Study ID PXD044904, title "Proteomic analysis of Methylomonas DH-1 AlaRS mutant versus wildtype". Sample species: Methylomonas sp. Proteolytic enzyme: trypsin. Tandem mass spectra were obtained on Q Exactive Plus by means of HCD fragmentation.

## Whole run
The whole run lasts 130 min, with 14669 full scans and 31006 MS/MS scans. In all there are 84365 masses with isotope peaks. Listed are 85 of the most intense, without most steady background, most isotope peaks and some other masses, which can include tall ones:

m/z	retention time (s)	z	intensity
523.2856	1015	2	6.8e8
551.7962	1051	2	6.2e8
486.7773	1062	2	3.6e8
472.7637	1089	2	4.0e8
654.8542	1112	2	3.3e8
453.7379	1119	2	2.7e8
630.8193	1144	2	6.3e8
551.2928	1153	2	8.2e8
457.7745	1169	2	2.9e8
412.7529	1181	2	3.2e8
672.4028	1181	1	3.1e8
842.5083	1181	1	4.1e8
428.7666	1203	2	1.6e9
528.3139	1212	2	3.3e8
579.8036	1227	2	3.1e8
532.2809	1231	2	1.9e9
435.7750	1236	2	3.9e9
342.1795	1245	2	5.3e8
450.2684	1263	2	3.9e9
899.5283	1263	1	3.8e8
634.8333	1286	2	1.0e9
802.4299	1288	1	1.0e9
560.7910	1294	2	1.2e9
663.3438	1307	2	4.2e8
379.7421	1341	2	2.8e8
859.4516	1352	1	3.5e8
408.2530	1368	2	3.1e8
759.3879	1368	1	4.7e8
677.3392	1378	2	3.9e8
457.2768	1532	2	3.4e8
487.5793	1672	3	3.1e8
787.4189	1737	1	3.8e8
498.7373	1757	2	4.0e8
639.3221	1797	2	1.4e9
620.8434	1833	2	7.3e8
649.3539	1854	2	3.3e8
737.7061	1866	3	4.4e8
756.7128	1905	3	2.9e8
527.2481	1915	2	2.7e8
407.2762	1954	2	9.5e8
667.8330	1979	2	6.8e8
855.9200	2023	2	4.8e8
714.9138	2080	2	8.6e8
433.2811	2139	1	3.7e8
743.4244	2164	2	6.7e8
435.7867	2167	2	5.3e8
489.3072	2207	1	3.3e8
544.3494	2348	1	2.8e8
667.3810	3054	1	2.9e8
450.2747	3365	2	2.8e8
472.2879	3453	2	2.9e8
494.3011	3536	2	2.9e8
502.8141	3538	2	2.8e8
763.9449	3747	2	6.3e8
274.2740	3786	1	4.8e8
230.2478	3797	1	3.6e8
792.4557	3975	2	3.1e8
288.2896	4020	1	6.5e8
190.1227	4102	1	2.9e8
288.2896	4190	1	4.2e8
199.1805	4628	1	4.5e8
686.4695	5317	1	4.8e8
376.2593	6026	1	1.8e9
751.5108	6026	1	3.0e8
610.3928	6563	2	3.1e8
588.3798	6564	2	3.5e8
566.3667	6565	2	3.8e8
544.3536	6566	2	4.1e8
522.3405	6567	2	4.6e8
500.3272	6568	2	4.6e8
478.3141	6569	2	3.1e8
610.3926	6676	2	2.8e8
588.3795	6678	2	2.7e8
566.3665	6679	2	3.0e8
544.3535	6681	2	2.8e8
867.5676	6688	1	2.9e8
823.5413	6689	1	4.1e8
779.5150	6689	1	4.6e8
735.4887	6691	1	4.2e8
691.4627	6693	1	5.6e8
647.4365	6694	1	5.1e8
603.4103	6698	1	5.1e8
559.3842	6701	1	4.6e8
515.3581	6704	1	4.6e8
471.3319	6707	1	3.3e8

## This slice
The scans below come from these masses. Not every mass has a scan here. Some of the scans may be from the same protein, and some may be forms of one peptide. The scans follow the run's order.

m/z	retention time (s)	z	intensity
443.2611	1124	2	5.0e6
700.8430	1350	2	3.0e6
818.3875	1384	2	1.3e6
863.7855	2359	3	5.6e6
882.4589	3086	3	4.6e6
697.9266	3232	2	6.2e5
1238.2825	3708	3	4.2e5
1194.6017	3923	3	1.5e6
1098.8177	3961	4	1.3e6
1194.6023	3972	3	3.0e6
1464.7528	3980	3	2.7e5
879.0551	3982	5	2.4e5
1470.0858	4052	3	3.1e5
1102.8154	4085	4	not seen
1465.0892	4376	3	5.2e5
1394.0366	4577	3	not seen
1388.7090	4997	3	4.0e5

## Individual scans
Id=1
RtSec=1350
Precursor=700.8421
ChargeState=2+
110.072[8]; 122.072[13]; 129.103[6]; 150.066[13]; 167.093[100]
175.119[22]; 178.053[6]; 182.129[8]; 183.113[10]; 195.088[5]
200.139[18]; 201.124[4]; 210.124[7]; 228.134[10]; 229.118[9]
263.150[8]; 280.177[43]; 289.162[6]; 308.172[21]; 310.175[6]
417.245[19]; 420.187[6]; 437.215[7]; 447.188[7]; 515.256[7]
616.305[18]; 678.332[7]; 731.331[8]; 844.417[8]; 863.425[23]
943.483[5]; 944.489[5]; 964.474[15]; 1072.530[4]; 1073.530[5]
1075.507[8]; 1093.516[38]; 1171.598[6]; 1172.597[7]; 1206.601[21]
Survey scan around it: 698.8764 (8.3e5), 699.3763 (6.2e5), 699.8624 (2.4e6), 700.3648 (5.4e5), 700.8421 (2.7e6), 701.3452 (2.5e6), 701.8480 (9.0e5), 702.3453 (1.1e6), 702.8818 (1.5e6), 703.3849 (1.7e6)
What it could be: not identified
Seems to contain ions of: QVVEVIDTPENR, charge 2, m/z 699.86; its peaks: y1 175.119, b2 228.134, y2 289.162, y4 515.256, y5 616.305, y6 731.331, y7 844.417, y8 943.483, y9 1072.530, y10 1171.598

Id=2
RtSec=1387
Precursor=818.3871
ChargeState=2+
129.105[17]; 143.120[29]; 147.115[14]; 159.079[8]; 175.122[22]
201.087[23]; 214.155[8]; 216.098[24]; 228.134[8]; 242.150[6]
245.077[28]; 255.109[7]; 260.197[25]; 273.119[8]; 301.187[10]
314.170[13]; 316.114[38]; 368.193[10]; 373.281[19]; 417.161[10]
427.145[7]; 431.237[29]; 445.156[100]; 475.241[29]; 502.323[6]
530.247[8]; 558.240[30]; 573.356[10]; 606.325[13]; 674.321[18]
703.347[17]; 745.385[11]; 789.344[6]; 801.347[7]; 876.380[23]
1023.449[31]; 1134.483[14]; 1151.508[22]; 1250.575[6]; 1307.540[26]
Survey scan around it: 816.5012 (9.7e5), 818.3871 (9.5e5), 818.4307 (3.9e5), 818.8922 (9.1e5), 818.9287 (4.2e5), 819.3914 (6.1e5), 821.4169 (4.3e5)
What it could be:
1) SAGIGVQFSDQDGGAAR (confidence 98%)
Protein: Pilus assembly protein PilZ (A1356_18935, A0A177NPD6, Methylomonas koyamae)
Assigned peaks:
| m/z | ion |
|---|---|
| 1023.449 | y10 |
| 431.237 | y5 |
| 216.098 | b3 |
| 876.380 | y9 |
| 1151.508 | y11 |
| 175.122 | y1 |
| 674.321 | y7 |
| 1134.483 | y11-NH3 |
| 368.193 | b5-H2O |
| 159.079 | b2 |
| 228.134 | int. GIG |
| 789.344 | y8 |
| 1250.575 | y12 |
| 242.150 | int. AGI |

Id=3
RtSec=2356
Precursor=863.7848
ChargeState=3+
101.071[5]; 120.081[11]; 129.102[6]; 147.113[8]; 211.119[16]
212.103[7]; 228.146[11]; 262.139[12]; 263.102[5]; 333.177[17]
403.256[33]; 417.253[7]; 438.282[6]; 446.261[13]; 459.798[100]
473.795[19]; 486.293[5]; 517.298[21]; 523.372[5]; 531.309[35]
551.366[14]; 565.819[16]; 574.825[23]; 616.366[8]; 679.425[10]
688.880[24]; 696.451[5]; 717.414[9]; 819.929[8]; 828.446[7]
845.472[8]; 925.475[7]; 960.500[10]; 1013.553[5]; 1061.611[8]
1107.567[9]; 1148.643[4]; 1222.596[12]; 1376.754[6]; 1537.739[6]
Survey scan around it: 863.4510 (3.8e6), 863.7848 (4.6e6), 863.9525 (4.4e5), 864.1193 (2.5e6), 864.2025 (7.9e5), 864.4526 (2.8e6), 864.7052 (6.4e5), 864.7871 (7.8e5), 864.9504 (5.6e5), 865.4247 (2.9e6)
What it could be:
1) ARPLIQMALDSLDFNQTVELADK as its M+1 isotope (confidence 90%)
Protein: 3-hexulose-6-phosphate synthase (A1353_18835, A0A177M5T5, Methylomonas methanica)
Assigned peaks:
| m/z | ion |
|---|---|
| 333.177 | y3 |
| 211.119 | b2-NH3 |
| 551.366 | b5 |
| 446.261 | y4 |
| 262.139 | y2 |
| 120.081 | imm(F) |
| 228.146 | b2 |
| 679.425 | b6 |
| 147.113 | y1 |
| 438.282 | b4 |
| 129.102 | y1-H2O |
| 101.071 | imm(Q) |
| 523.372 | a5 |

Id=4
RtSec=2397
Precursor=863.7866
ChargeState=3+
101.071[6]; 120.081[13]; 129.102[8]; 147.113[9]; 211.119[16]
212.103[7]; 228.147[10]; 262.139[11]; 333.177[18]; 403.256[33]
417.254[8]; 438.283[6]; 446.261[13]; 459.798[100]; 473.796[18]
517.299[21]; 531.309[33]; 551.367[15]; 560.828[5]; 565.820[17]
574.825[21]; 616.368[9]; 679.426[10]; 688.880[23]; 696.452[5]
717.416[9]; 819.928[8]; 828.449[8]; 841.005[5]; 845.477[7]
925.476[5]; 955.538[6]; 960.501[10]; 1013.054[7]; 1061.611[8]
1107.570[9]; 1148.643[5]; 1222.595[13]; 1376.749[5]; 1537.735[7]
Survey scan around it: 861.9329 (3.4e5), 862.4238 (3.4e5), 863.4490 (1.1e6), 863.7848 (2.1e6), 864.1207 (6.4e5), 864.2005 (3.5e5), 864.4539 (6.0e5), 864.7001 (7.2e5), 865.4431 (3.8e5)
What it could be:
1) ARPLIQMALDSLDFNQTVELADK as its M+1 isotope (confidence 90%)
Protein: 3-hexulose-6-phosphate synthase (A1353_18835, A0A177M5T5, Methylomonas methanica)
Assigned peaks:
| m/z | ion |
|---|---|
| 333.177 | y3 |
| 211.119 | b2-NH3 |
| 551.367 | b5 |
| 120.081 | imm(F) |
| 446.261 | y4 |
| 262.139 | y2 |
| 679.426 | b6 |
| 228.147 | b2 |
| 147.113 | y1 |
| 129.102 | y1-H2O |
| 438.283 | b4 |
| 101.071 | imm(Q) |

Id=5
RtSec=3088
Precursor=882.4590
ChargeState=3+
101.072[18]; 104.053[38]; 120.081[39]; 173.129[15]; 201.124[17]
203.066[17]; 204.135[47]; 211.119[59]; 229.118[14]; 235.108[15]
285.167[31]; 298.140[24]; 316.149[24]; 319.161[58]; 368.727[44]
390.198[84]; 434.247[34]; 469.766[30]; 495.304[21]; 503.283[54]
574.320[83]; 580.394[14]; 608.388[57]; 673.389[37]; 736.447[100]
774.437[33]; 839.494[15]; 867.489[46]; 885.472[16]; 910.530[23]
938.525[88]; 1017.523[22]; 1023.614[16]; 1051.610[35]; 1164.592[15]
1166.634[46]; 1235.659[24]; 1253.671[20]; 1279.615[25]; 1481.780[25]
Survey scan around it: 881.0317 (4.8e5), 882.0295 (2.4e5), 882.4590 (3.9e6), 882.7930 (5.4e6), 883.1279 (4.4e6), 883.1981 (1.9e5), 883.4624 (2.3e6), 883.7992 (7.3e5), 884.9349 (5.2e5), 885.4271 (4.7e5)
What it could be:
1) (cam)-ARPLIQMALDSLDFNQTVELADK (confidence 65%)
2) something else (confidence 35%)
Protein: 3-hexulose-6-phosphate synthase (A1353_18835, A0A177M5T5, Methylomonas methanica), if the peptide is right
Assigned peaks:
| m/z | ion |
|---|---|
| 736.447 | b6 |
| 938.525 | b8 |
| 608.388 | b5 |
| 867.489 | b7 |
| 1166.634 | b10 |
| 368.727 | b6(2+) |
| 120.081 | imm(F) |
| 104.053 | imm(M) |
| 1051.610 | b9 |
| 434.247 | b7(2+) |
| 285.167 | b2 |
| 469.766 | b8(2+) |
| 1481.780 | b13 |
| 1279.615 | y11 |
| 316.149 | y3-NH3 |
| 1235.659 | b11-H2O |
| 910.530 | a8 |
| 1017.523 | y9 |
| 495.304 | b4 |
| 1253.671 | b11 |
| 101.072 | a1 |
| 201.124 | int. SL |
| 203.066 | int. DS |
| 885.472 | y8-H2O |
| 1023.614 | a9 |
| 1164.592 | y10 |
| 173.129 | int. SL-CO |
| 839.494 | a7 |
| 229.118 | int. LD |
| 580.394 | a5 |

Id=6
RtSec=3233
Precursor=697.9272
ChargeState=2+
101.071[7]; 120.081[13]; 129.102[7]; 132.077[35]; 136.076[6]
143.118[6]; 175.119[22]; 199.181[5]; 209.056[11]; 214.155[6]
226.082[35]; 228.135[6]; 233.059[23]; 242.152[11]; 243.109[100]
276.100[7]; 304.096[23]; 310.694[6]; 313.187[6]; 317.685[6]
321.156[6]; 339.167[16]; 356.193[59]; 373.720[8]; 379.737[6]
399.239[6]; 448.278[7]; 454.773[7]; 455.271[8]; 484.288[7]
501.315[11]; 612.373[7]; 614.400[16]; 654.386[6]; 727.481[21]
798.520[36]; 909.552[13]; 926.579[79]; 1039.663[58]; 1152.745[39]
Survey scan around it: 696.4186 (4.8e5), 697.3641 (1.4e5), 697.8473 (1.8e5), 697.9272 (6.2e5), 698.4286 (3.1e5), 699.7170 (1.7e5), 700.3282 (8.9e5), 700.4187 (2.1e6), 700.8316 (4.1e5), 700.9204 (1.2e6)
What it could be:
1) NQLIQAILNIVR (confidence 50%)
2) NQLIQALLNIVR (confidence 50%)
I/L variants: identical fragment masses.
Protein: Sensory histidine kinase/phosphatase NtrB (A1332_18015, A0A177M6U5, Methylomonas methanica)
Assigned peaks, assuming the first:
| m/z | ion |
|---|---|
| 243.109 | b2 |
| 926.579 | y8 |
| 356.193 | b3 |
| 1039.663 | y9 |
| 1152.745 | y10 |
| 798.520 | y7 |
| 226.082 | b2-NH3 |
| 175.119 | y1 |
| 727.481 | y6 |
| 339.167 | b3-NH3 |
| 614.400 | y5 |
| 909.552 | y8-NH3 |
| 242.152 | int. QL |
| 501.315 | y4 |
| 101.071 | imm(Q) |
| 484.288 | y4-NH3 |
| 214.155 | int. QL-CO |
| 313.187 | int. IQA |
| 228.135 | int. LN |

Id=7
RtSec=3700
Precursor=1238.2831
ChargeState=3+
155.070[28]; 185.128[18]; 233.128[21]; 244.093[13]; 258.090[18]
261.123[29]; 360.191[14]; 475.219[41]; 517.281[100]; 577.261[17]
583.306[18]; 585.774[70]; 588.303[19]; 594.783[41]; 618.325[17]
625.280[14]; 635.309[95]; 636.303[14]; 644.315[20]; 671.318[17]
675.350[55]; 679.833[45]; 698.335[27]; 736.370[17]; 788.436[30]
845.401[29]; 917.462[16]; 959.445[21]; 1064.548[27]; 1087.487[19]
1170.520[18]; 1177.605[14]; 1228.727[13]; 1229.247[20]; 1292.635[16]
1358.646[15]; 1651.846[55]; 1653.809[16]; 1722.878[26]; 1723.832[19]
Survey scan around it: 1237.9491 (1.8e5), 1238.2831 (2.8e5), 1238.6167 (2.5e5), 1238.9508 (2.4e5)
What it could be:
1) MALDSLDFNQTVELADKVAPYVDIFEIGTPC(cam)IK (confidence 90%)
Protein: 3-hexulose-6-phosphate synthase (A1353_18835, A0A177M5T5, Methylomonas methanica)
Assigned peaks:
| m/z | ion |
|---|---|
| 517.281 | y4 |
| 1651.846 | y14 |
| 675.350 | y6 |
| 475.219 | int. PYVD |
| 788.436 | y7 |
| 1064.548 | y9 |
| 1722.878 | y15 |
| 588.303 | int. PYVDI |
| 618.325 | y5 |
| 1292.635 | y11 |
| 917.462 | y8 |
| 360.191 | int. PYV |
| 1177.605 | y10 |

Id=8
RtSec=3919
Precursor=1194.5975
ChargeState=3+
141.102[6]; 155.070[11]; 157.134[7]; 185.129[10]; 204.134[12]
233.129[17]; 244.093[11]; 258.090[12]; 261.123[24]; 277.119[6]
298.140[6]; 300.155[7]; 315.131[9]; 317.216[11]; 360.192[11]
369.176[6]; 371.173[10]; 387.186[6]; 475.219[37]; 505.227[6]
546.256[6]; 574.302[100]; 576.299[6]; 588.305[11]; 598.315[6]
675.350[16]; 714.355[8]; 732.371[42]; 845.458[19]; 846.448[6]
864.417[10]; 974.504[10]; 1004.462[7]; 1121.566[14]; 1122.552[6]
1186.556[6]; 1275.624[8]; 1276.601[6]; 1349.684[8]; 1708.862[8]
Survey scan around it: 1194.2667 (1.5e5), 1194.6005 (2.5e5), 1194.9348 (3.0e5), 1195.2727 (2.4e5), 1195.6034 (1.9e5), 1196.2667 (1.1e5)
What it could be:
1) ALDSLDFNQTVELADKVAPYVDIFEIGTPC(cam)IK (confidence 60%)
2) something else (confidence 40%)
Protein: 3-hexulose-6-phosphate synthase (A1353_18835, A0A177M5T5, Methylomonas methanica), if the peptide is right
Assigned peaks:
| m/z | ion |
|---|---|
| 675.350 | y6 |
| 185.129 | b2 |
| 1275.624 | y11-NH3 |
| 157.134 | a2 |
| 300.155 | b3 |
| 1004.462 | b9 |
| 387.186 | b4 |
| 369.176 | b4-H2O |
| 1186.556 | b11-H2O |

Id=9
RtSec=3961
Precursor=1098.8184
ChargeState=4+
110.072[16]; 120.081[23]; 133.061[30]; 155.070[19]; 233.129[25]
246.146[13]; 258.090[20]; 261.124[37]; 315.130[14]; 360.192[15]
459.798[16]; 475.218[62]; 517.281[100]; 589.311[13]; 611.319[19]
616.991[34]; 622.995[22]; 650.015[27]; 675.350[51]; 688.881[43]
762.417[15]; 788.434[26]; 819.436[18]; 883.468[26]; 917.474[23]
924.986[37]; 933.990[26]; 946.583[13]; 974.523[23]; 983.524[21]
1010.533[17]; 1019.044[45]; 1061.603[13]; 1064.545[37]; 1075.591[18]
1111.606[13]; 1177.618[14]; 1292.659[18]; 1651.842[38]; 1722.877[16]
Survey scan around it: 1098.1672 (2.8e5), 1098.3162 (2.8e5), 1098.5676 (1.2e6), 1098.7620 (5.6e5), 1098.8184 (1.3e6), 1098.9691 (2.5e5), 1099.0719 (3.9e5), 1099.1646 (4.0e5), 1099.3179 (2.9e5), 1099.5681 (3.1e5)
What it could be:
1) ARPLIQMALDSLDFN(deam)QTVELADKVAPYVDIFEIGTPC(cam)IK (confidence 35%)
2) ARPLIQ(deam)MALDSLDFNQTVELADKVAPYVDIFEIGTPC(cam)IK (confidence 10%)
3) ARPLIQMALDSLDFNQ(deam)TVELADKVAPYVDIFEIGTPC(cam)IK (confidence 10%)
4) ARPLIQMALDSLDFNQTVELADKVAPYVDIFEIGTPC(cam)IK as its M+1 isotope (confidence 5%)
5) something else (confidence 40%)
The 1 Da shift has two readings: isotope or deamidation.
Protein: 3-hexulose-6-phosphate synthase (A1353_18835, A0A177M5T5, Methylomonas methanica), if the peptide is right
Assigned peaks, assuming the first:
| m/z | ion |
|---|---|
| 517.281 | y4 |
| 475.218 | int. PYVD |
| 675.350 | y6 |
| 1651.842 | y14 |
| 1064.545 | y9 |
| 788.434 | y7 |
| 120.081 | imm(F) |
| 917.474 | y8 |
| 1292.659 | y11 |
| 1722.877 | y15 |
| 360.192 | int. PYV |

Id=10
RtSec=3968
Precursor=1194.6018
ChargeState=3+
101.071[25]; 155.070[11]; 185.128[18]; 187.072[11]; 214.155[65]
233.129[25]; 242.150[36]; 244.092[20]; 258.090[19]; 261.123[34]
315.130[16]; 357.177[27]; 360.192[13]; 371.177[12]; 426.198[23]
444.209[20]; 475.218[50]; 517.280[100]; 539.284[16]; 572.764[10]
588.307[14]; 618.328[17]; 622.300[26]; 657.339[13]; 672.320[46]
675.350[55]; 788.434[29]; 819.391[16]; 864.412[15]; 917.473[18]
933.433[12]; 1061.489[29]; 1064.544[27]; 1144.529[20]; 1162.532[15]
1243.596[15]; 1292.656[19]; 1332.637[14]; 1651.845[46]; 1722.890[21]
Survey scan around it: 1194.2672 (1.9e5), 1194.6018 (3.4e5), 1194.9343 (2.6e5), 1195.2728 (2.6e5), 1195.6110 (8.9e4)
Against scan 7, the neutral mass is about 131.04 Da lighter. Recurring here: that scan's y5, y6, y7, y8, y9, y11, y14 and y15.
What it could be:
1) ALDSLDFNQTVELADKVAPYVDIFEIGTPC(cam)IK (confidence 90%)
Protein: 3-hexulose-6-phosphate synthase (A1353_18835, A0A177M5T5, Methylomonas methanica)
Assigned peaks:
| m/z | ion |
|---|---|
| 517.280 | y4 |
| 675.350 | y6 |
| 475.218 | int. PYVD |
| 1651.845 | y14 |
| 788.434 | y7 |
| 1064.544 | y9 |
| 101.071 | imm(Q) |
| 1722.890 | y15 |
| 1292.656 | y11 |
| 185.128 | b2 |
| 917.473 | y8 |
| 618.328 | y5 |
| 588.307 | int. PYVDI |
| 657.339 | y6-H2O |
| 360.192 | int. PYV |
| 371.177 | int. PC(cam)I |

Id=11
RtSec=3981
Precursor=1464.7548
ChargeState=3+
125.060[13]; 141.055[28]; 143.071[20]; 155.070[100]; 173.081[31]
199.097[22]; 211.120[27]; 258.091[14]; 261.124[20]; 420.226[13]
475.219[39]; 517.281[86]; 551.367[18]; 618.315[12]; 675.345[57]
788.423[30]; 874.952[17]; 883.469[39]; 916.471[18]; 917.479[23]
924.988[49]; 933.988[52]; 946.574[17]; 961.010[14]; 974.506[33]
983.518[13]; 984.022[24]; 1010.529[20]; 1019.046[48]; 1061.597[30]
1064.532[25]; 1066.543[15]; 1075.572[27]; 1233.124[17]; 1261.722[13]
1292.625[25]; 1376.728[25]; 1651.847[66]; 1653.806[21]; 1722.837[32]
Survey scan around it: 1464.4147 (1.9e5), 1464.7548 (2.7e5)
What it could be:
1) ARPLIQMALDSLDFN(deam)QTVELADKVAPYVDIFEIGTPC(cam)IK (confidence 35%)
2) ARPLIQ(deam)MALDSLDFNQTVELADKVAPYVDIFEIGTPC(cam)IK (confidence 10%)
3) ARPLIQMALDSLDFNQ(deam)TVELADKVAPYVDIFEIGTPC(cam)IK (confidence 10%)
4) something else (confidence 45%)
Protein: 3-hexulose-6-phosphate synthase (A1353_18835, A0A177M5T5, Methylomonas methanica), if the peptide is right
Assigned peaks, assuming the first:
| m/z | ion |
|---|---|
| 517.281 | y4 |
| 1651.847 | y14 |
| 675.345 | y6 |
| 475.219 | int. PYVD |
| 788.423 | y7 |
| 211.120 | b2-NH3 |
| 1064.532 | y9 |
| 917.479 | y8 |
| 551.367 | b5 |
| 420.226 | y3 |

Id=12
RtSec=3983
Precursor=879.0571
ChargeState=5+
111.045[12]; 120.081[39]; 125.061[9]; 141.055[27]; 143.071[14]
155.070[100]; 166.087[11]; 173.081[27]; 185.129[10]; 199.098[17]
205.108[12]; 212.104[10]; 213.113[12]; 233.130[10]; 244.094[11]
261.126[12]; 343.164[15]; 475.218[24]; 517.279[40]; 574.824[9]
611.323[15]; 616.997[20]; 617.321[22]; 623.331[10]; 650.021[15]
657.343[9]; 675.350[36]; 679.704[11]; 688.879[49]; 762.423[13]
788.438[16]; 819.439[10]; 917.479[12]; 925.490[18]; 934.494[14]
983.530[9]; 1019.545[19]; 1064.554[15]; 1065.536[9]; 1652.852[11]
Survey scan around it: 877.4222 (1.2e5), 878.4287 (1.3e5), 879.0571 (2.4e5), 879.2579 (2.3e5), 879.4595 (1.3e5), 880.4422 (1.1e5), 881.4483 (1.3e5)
Compared with scan 7, the neutral mass is about 678.42 Da heavier. Recurring here: scan 7's y4, y6, y7, y8 and y9.
What it could be:
1) ARPLIQMALDSLDFNQTVELADKVAPYVDIFEIGTPC(cam)IK (confidence 60%)
2) something else (confidence 40%)
Protein: 3-hexulose-6-phosphate synthase (A1353_18835, A0A177M5T5, Methylomonas methanica), if the peptide is right
Assigned peaks:
| m/z | ion |
|---|---|
| 517.279 | y4 |
| 120.081 | imm(F) |
| 675.350 | y6 |
| 475.218 | int. PYVD |
| 788.438 | y7 |
| 1064.554 | y9 |
| 917.479 | y8 |
| 657.343 | y6-H2O |

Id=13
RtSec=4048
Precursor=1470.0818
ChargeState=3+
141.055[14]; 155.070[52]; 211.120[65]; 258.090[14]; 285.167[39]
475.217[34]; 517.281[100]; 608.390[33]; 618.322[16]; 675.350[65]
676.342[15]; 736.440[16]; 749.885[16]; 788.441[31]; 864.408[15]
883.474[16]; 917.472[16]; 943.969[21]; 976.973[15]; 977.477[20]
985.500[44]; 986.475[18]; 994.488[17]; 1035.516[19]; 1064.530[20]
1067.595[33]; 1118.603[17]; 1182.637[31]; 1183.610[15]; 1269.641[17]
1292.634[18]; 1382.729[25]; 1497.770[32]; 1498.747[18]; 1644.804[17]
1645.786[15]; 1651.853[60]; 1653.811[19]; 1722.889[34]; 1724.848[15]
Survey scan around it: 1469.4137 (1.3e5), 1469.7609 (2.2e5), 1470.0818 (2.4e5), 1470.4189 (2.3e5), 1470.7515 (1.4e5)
What it could be:
1) ARPLIQM(ox)ALDSLDFN(deam)QTVELADKVAPYVDIFEIGTPC(cam)IK (confidence 35%)
2) ARPLIQ(deam)M(ox)ALDSLDFNQTVELADKVAPYVDIFEIGTPC(cam)IK (confidence 10%)
3) ARPLIQM(ox)ALDSLDFNQ(deam)TVELADKVAPYVDIFEIGTPC(cam)IK (confidence 10%)
4) ARPLIQM(ox)ALDSLDFNQTVELADKVAPYVDIFEIGTPC(cam)IK as its M+1 isotope (confidence 5%)
5) something else (confidence 40%)
The 1 Da shift has two readings: isotope or deamidation.
Protein: 3-hexulose-6-phosphate synthase (A1353_18835, A0A177M5T5, Methylomonas methanica), if the peptide is right
Assigned peaks, assuming the first:
| m/z | ion |
|---|---|
| 517.281 | y4 |
| 675.350 | y6 |
| 211.120 | b2-NH3 |
| 1651.853 | y14 |
| 475.217 | int. PYVD |
| 1722.889 | y15 |
| 788.441 | y7 |
| 1064.530 | y9 |
| 1292.634 | y11 |
| 917.472 | y8 |
| 618.322 | y5 |

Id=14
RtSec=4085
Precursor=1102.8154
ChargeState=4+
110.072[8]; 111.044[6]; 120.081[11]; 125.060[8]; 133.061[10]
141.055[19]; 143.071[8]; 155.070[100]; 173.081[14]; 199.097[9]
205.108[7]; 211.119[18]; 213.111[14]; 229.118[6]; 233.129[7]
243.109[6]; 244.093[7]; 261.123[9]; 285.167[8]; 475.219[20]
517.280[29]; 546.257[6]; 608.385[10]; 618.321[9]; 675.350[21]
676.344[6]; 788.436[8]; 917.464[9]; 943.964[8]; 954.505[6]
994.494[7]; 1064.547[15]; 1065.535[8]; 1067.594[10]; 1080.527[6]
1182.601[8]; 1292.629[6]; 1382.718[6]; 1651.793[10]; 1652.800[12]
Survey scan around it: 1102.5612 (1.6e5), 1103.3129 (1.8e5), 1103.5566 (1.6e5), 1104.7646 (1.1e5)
What it could be:
1) ARPLIQM(ox)ALDSLDFN(deam)QTVELADKVAPYVDIFEIGTPC(cam)IK (confidence 40%)
2) ARPLIQM(ox)ALDSLDFNQ(deam)TVELADKVAPYVDIFEIGTPC(cam)IK (confidence 10%)
3) ARPLIQ(deam)M(ox)ALDSLDFNQTVELADKVAPYVDIFEIGTPC(cam)IK (confidence 10%)
4) something else (confidence 40%)
Protein: 3-hexulose-6-phosphate synthase (A1353_18835, A0A177M5T5, Methylomonas methanica), if the peptide is right
Assigned peaks, assuming the first:
| m/z | ion |
|---|---|
| 517.280 | y4 |
| 675.350 | y6 |
| 475.219 | int. PYVD |
| 211.119 | b2-NH3 |
| 1064.547 | y9 |
| 120.081 | imm(F) |
| 618.321 | y5 |
| 917.464 | y8 |
| 788.436 | y7 |
| 1080.527 | b19(2+) |

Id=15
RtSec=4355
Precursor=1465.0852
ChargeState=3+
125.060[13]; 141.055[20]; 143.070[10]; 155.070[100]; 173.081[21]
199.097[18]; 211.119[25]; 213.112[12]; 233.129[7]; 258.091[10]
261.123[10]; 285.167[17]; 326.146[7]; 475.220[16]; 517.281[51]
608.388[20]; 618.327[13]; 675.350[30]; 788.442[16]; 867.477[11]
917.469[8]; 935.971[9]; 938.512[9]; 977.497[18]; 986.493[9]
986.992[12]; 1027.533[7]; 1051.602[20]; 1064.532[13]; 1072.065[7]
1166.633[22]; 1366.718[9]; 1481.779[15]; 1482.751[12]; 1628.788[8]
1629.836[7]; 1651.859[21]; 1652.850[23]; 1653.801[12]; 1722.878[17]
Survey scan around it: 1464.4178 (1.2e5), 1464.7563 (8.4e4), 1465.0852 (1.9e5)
What it could be:
1) ARPLIQMALDSLDFN(deam)QTVELADKVAPYVDIFEIGTPC(cam)IK as its M+1 isotope (confidence 30%)
2) ARPLIQMALDSLDFNQTVELADKVAPYVDIFEIGTPC(cam)IK as its M+2 isotope (confidence 10%)
3) ARPLIQ(deam)MALDSLDFNQTVELADKVAPYVDIFEIGTPC(cam)IK as its M+1 isotope (confidence 10%)
4) ARPLIQMALDSLDFNQ(deam)TVELADKVAPYVDIFEIGTPC(cam)IK as its M+1 isotope (confidence 10%)
5) something else (confidence 40%)
The 1 Da shift has two readings: isotope or deamidation.
Protein: 3-hexulose-6-phosphate synthase (A1353_18835, A0A177M5T5, Methylomonas methanica), if the peptide is right
Assigned peaks, assuming the first:
| m/z | ion |
|---|---|
| 517.281 | y4 |
| 675.350 | y6 |
| 211.119 | b2-NH3 |
| 1652.850 | y14 isotope |
| 1651.859 | y14 |
| 1722.878 | y15 |
| 475.220 | int. PYVD |
| 788.442 | y7 |
| 618.327 | y5 |
| 1064.532 | y9 |
| 917.469 | y8 |

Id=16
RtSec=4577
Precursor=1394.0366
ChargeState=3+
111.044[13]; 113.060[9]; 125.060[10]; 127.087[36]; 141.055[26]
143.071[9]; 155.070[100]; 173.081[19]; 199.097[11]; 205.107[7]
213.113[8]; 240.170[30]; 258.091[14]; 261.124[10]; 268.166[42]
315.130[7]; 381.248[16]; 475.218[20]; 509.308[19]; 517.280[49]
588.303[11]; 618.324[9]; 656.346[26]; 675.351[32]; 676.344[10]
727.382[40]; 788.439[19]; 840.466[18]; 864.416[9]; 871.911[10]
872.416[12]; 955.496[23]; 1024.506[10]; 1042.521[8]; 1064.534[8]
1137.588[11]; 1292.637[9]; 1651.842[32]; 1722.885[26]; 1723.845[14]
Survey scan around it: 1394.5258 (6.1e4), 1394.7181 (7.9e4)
Relative to scan 7, the neutral mass is about 467.26 Da heavier. Recurring here: that scan's y4, y5, y6, y7, y9, y11, y14 and y15.
What it could be:
1) PLIQM(ox)ALDSLDFNQTVELADKVAPYVDIFEIGTPC(cam)IK (confidence 60%)
2) something else (confidence 40%)
Protein: 3-hexulose-6-phosphate synthase (A1353_18835, A0A177M5T5, Methylomonas methanica), if the peptide is right
Assigned peaks:
| m/z | ion |
|---|---|
| 517.280 | y4 |
| 268.166 | int. VAP |
| 1651.842 | y14 |
| 675.351 | y6 |
| 1722.885 | y15 |
| 475.218 | int. PYVD |
| 788.439 | y7 |
| 588.303 | int. PYVDI |
| 1024.506 | y18-NH3(2+) |
| 618.324 | y5 |
| 1292.637 | y11 |
| 1064.534 | y9 |

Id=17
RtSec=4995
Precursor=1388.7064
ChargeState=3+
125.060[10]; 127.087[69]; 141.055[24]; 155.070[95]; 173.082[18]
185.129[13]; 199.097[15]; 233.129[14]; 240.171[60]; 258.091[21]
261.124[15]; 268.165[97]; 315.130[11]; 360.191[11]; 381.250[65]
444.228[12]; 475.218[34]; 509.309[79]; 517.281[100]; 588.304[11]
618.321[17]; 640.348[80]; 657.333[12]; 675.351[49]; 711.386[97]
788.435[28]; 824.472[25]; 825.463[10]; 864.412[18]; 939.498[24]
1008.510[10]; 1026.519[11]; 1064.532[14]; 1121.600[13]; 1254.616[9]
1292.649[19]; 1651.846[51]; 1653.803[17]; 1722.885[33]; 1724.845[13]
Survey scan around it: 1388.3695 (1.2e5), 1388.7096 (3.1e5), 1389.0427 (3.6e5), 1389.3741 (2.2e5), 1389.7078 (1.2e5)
Against scan 7, the neutral mass is about 451.27 Da heavier. Shared peaks include that scan's y4, y5, y6, y7, y9, y11, y14 and y15.
What it could be:
1) PLIQMALDSLDFNQTVELADKVAPYVDIFEIGTPC(cam)IK (confidence 55%)
2) something else (confidence 45%)
Protein: 3-hexulose-6-phosphate synthase (A1353_18835, A0A177M5T5, Methylomonas methanica), if the peptide is right
Assigned peaks:
| m/z | ion |
|---|---|
| 517.281 | y4 |
| 268.165 | int. VAP |
| 1651.846 | y14 |
| 675.351 | y6 |
| 475.218 | int. PYVD |
| 1722.885 | y15 |
| 788.435 | y7 |
| 1292.649 | y11 |
| 618.321 | y5 |
| 1064.532 | y9 |
| 657.333 | y6-H2O |
| 444.228 | int. IQMA |
| 588.304 | int. PYVDI |
| 360.191 | int. PYV |

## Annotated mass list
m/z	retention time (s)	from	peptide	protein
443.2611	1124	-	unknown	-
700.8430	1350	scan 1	unknown	-
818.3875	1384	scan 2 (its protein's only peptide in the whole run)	SAGIGVQFSDQDGGAAR	Pilus assembly protein PilZ (A0A177NPD6) (rests on one peptide)
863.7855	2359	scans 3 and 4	ARPLIQMALDSLDFNQTVELADK as its M+1 isotope	3-hexulose-6-phosphate synthase (A0A177M5T5)
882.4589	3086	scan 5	(cam)-ARPLIQMALDSLDFNQTVELADK (uncertain)	3-hexulose-6-phosphate synthase (A0A177M5T5), if the peptide is right
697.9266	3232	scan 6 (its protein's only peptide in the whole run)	NQLIQAILNIVR (I or L uncertain)	Sensory histidine kinase/phosphatase NtrB (A0A177M6U5) (rests on one peptide)
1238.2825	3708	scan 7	MALDSLDFNQTVELADKVAPYVDIFEIGTPC(cam)IK	3-hexulose-6-phosphate synthase (A0A177M5T5)
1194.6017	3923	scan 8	ALDSLDFNQTVELADKVAPYVDIFEIGTPC(cam)IK (uncertain)	3-hexulose-6-phosphate synthase (A0A177M5T5), if the peptide is right
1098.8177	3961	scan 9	ARPLIQMALDSLDFN(deam)QTVELADKVAPYVDIFEIGTPC(cam)IK (only a guess)	3-hexulose-6-phosphate synthase (A0A177M5T5), if the peptide is right
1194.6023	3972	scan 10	ALDSLDFNQTVELADKVAPYVDIFEIGTPC(cam)IK	3-hexulose-6-phosphate synthase (A0A177M5T5)
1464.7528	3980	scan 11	ARPLIQMALDSLDFN(deam)QTVELADKVAPYVDIFEIGTPC(cam)IK (only a guess)	3-hexulose-6-phosphate synthase (A0A177M5T5), if the peptide is right
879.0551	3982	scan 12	ARPLIQMALDSLDFNQTVELADKVAPYVDIFEIGTPC(cam)IK (uncertain)	3-hexulose-6-phosphate synthase (A0A177M5T5), if the peptide is right
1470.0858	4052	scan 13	ARPLIQM(ox)ALDSLDFN(deam)QTVELADKVAPYVDIFEIGTPC(cam)IK (only a guess)	3-hexulose-6-phosphate synthase (A0A177M5T5), if the peptide is right
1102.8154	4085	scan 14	ARPLIQM(ox)ALDSLDFN(deam)QTVELADKVAPYVDIFEIGTPC(cam)IK (only a guess)	3-hexulose-6-phosphate synthase (A0A177M5T5), if the peptide is right
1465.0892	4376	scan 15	ARPLIQMALDSLDFN(deam)QTVELADKVAPYVDIFEIGTPC(cam)IK as its M+1 isotope (only a guess)	3-hexulose-6-phosphate synthase (A0A177M5T5), if the peptide is right
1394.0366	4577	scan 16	PLIQM(ox)ALDSLDFNQTVELADKVAPYVDIFEIGTPC(cam)IK (uncertain)	3-hexulose-6-phosphate synthase (A0A177M5T5), if the peptide is right
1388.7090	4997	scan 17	PLIQMALDSLDFNQTVELADKVAPYVDIFEIGTPC(cam)IK (uncertain)	3-hexulose-6-phosphate synthase (A0A177M5T5), if the peptide is right

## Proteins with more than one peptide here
- Scans 3, 4, 7 and 10: 3 peptides of 3-hexulose-6-phosphate synthase (A1353_18835, A0A177M5T5, Methylomonas methanica). These scans cover residues 2-40 of its 215 residues. Scans 5, 8, 9, 11, 12, 13, 14, 15, 16 and 17 may belong here too.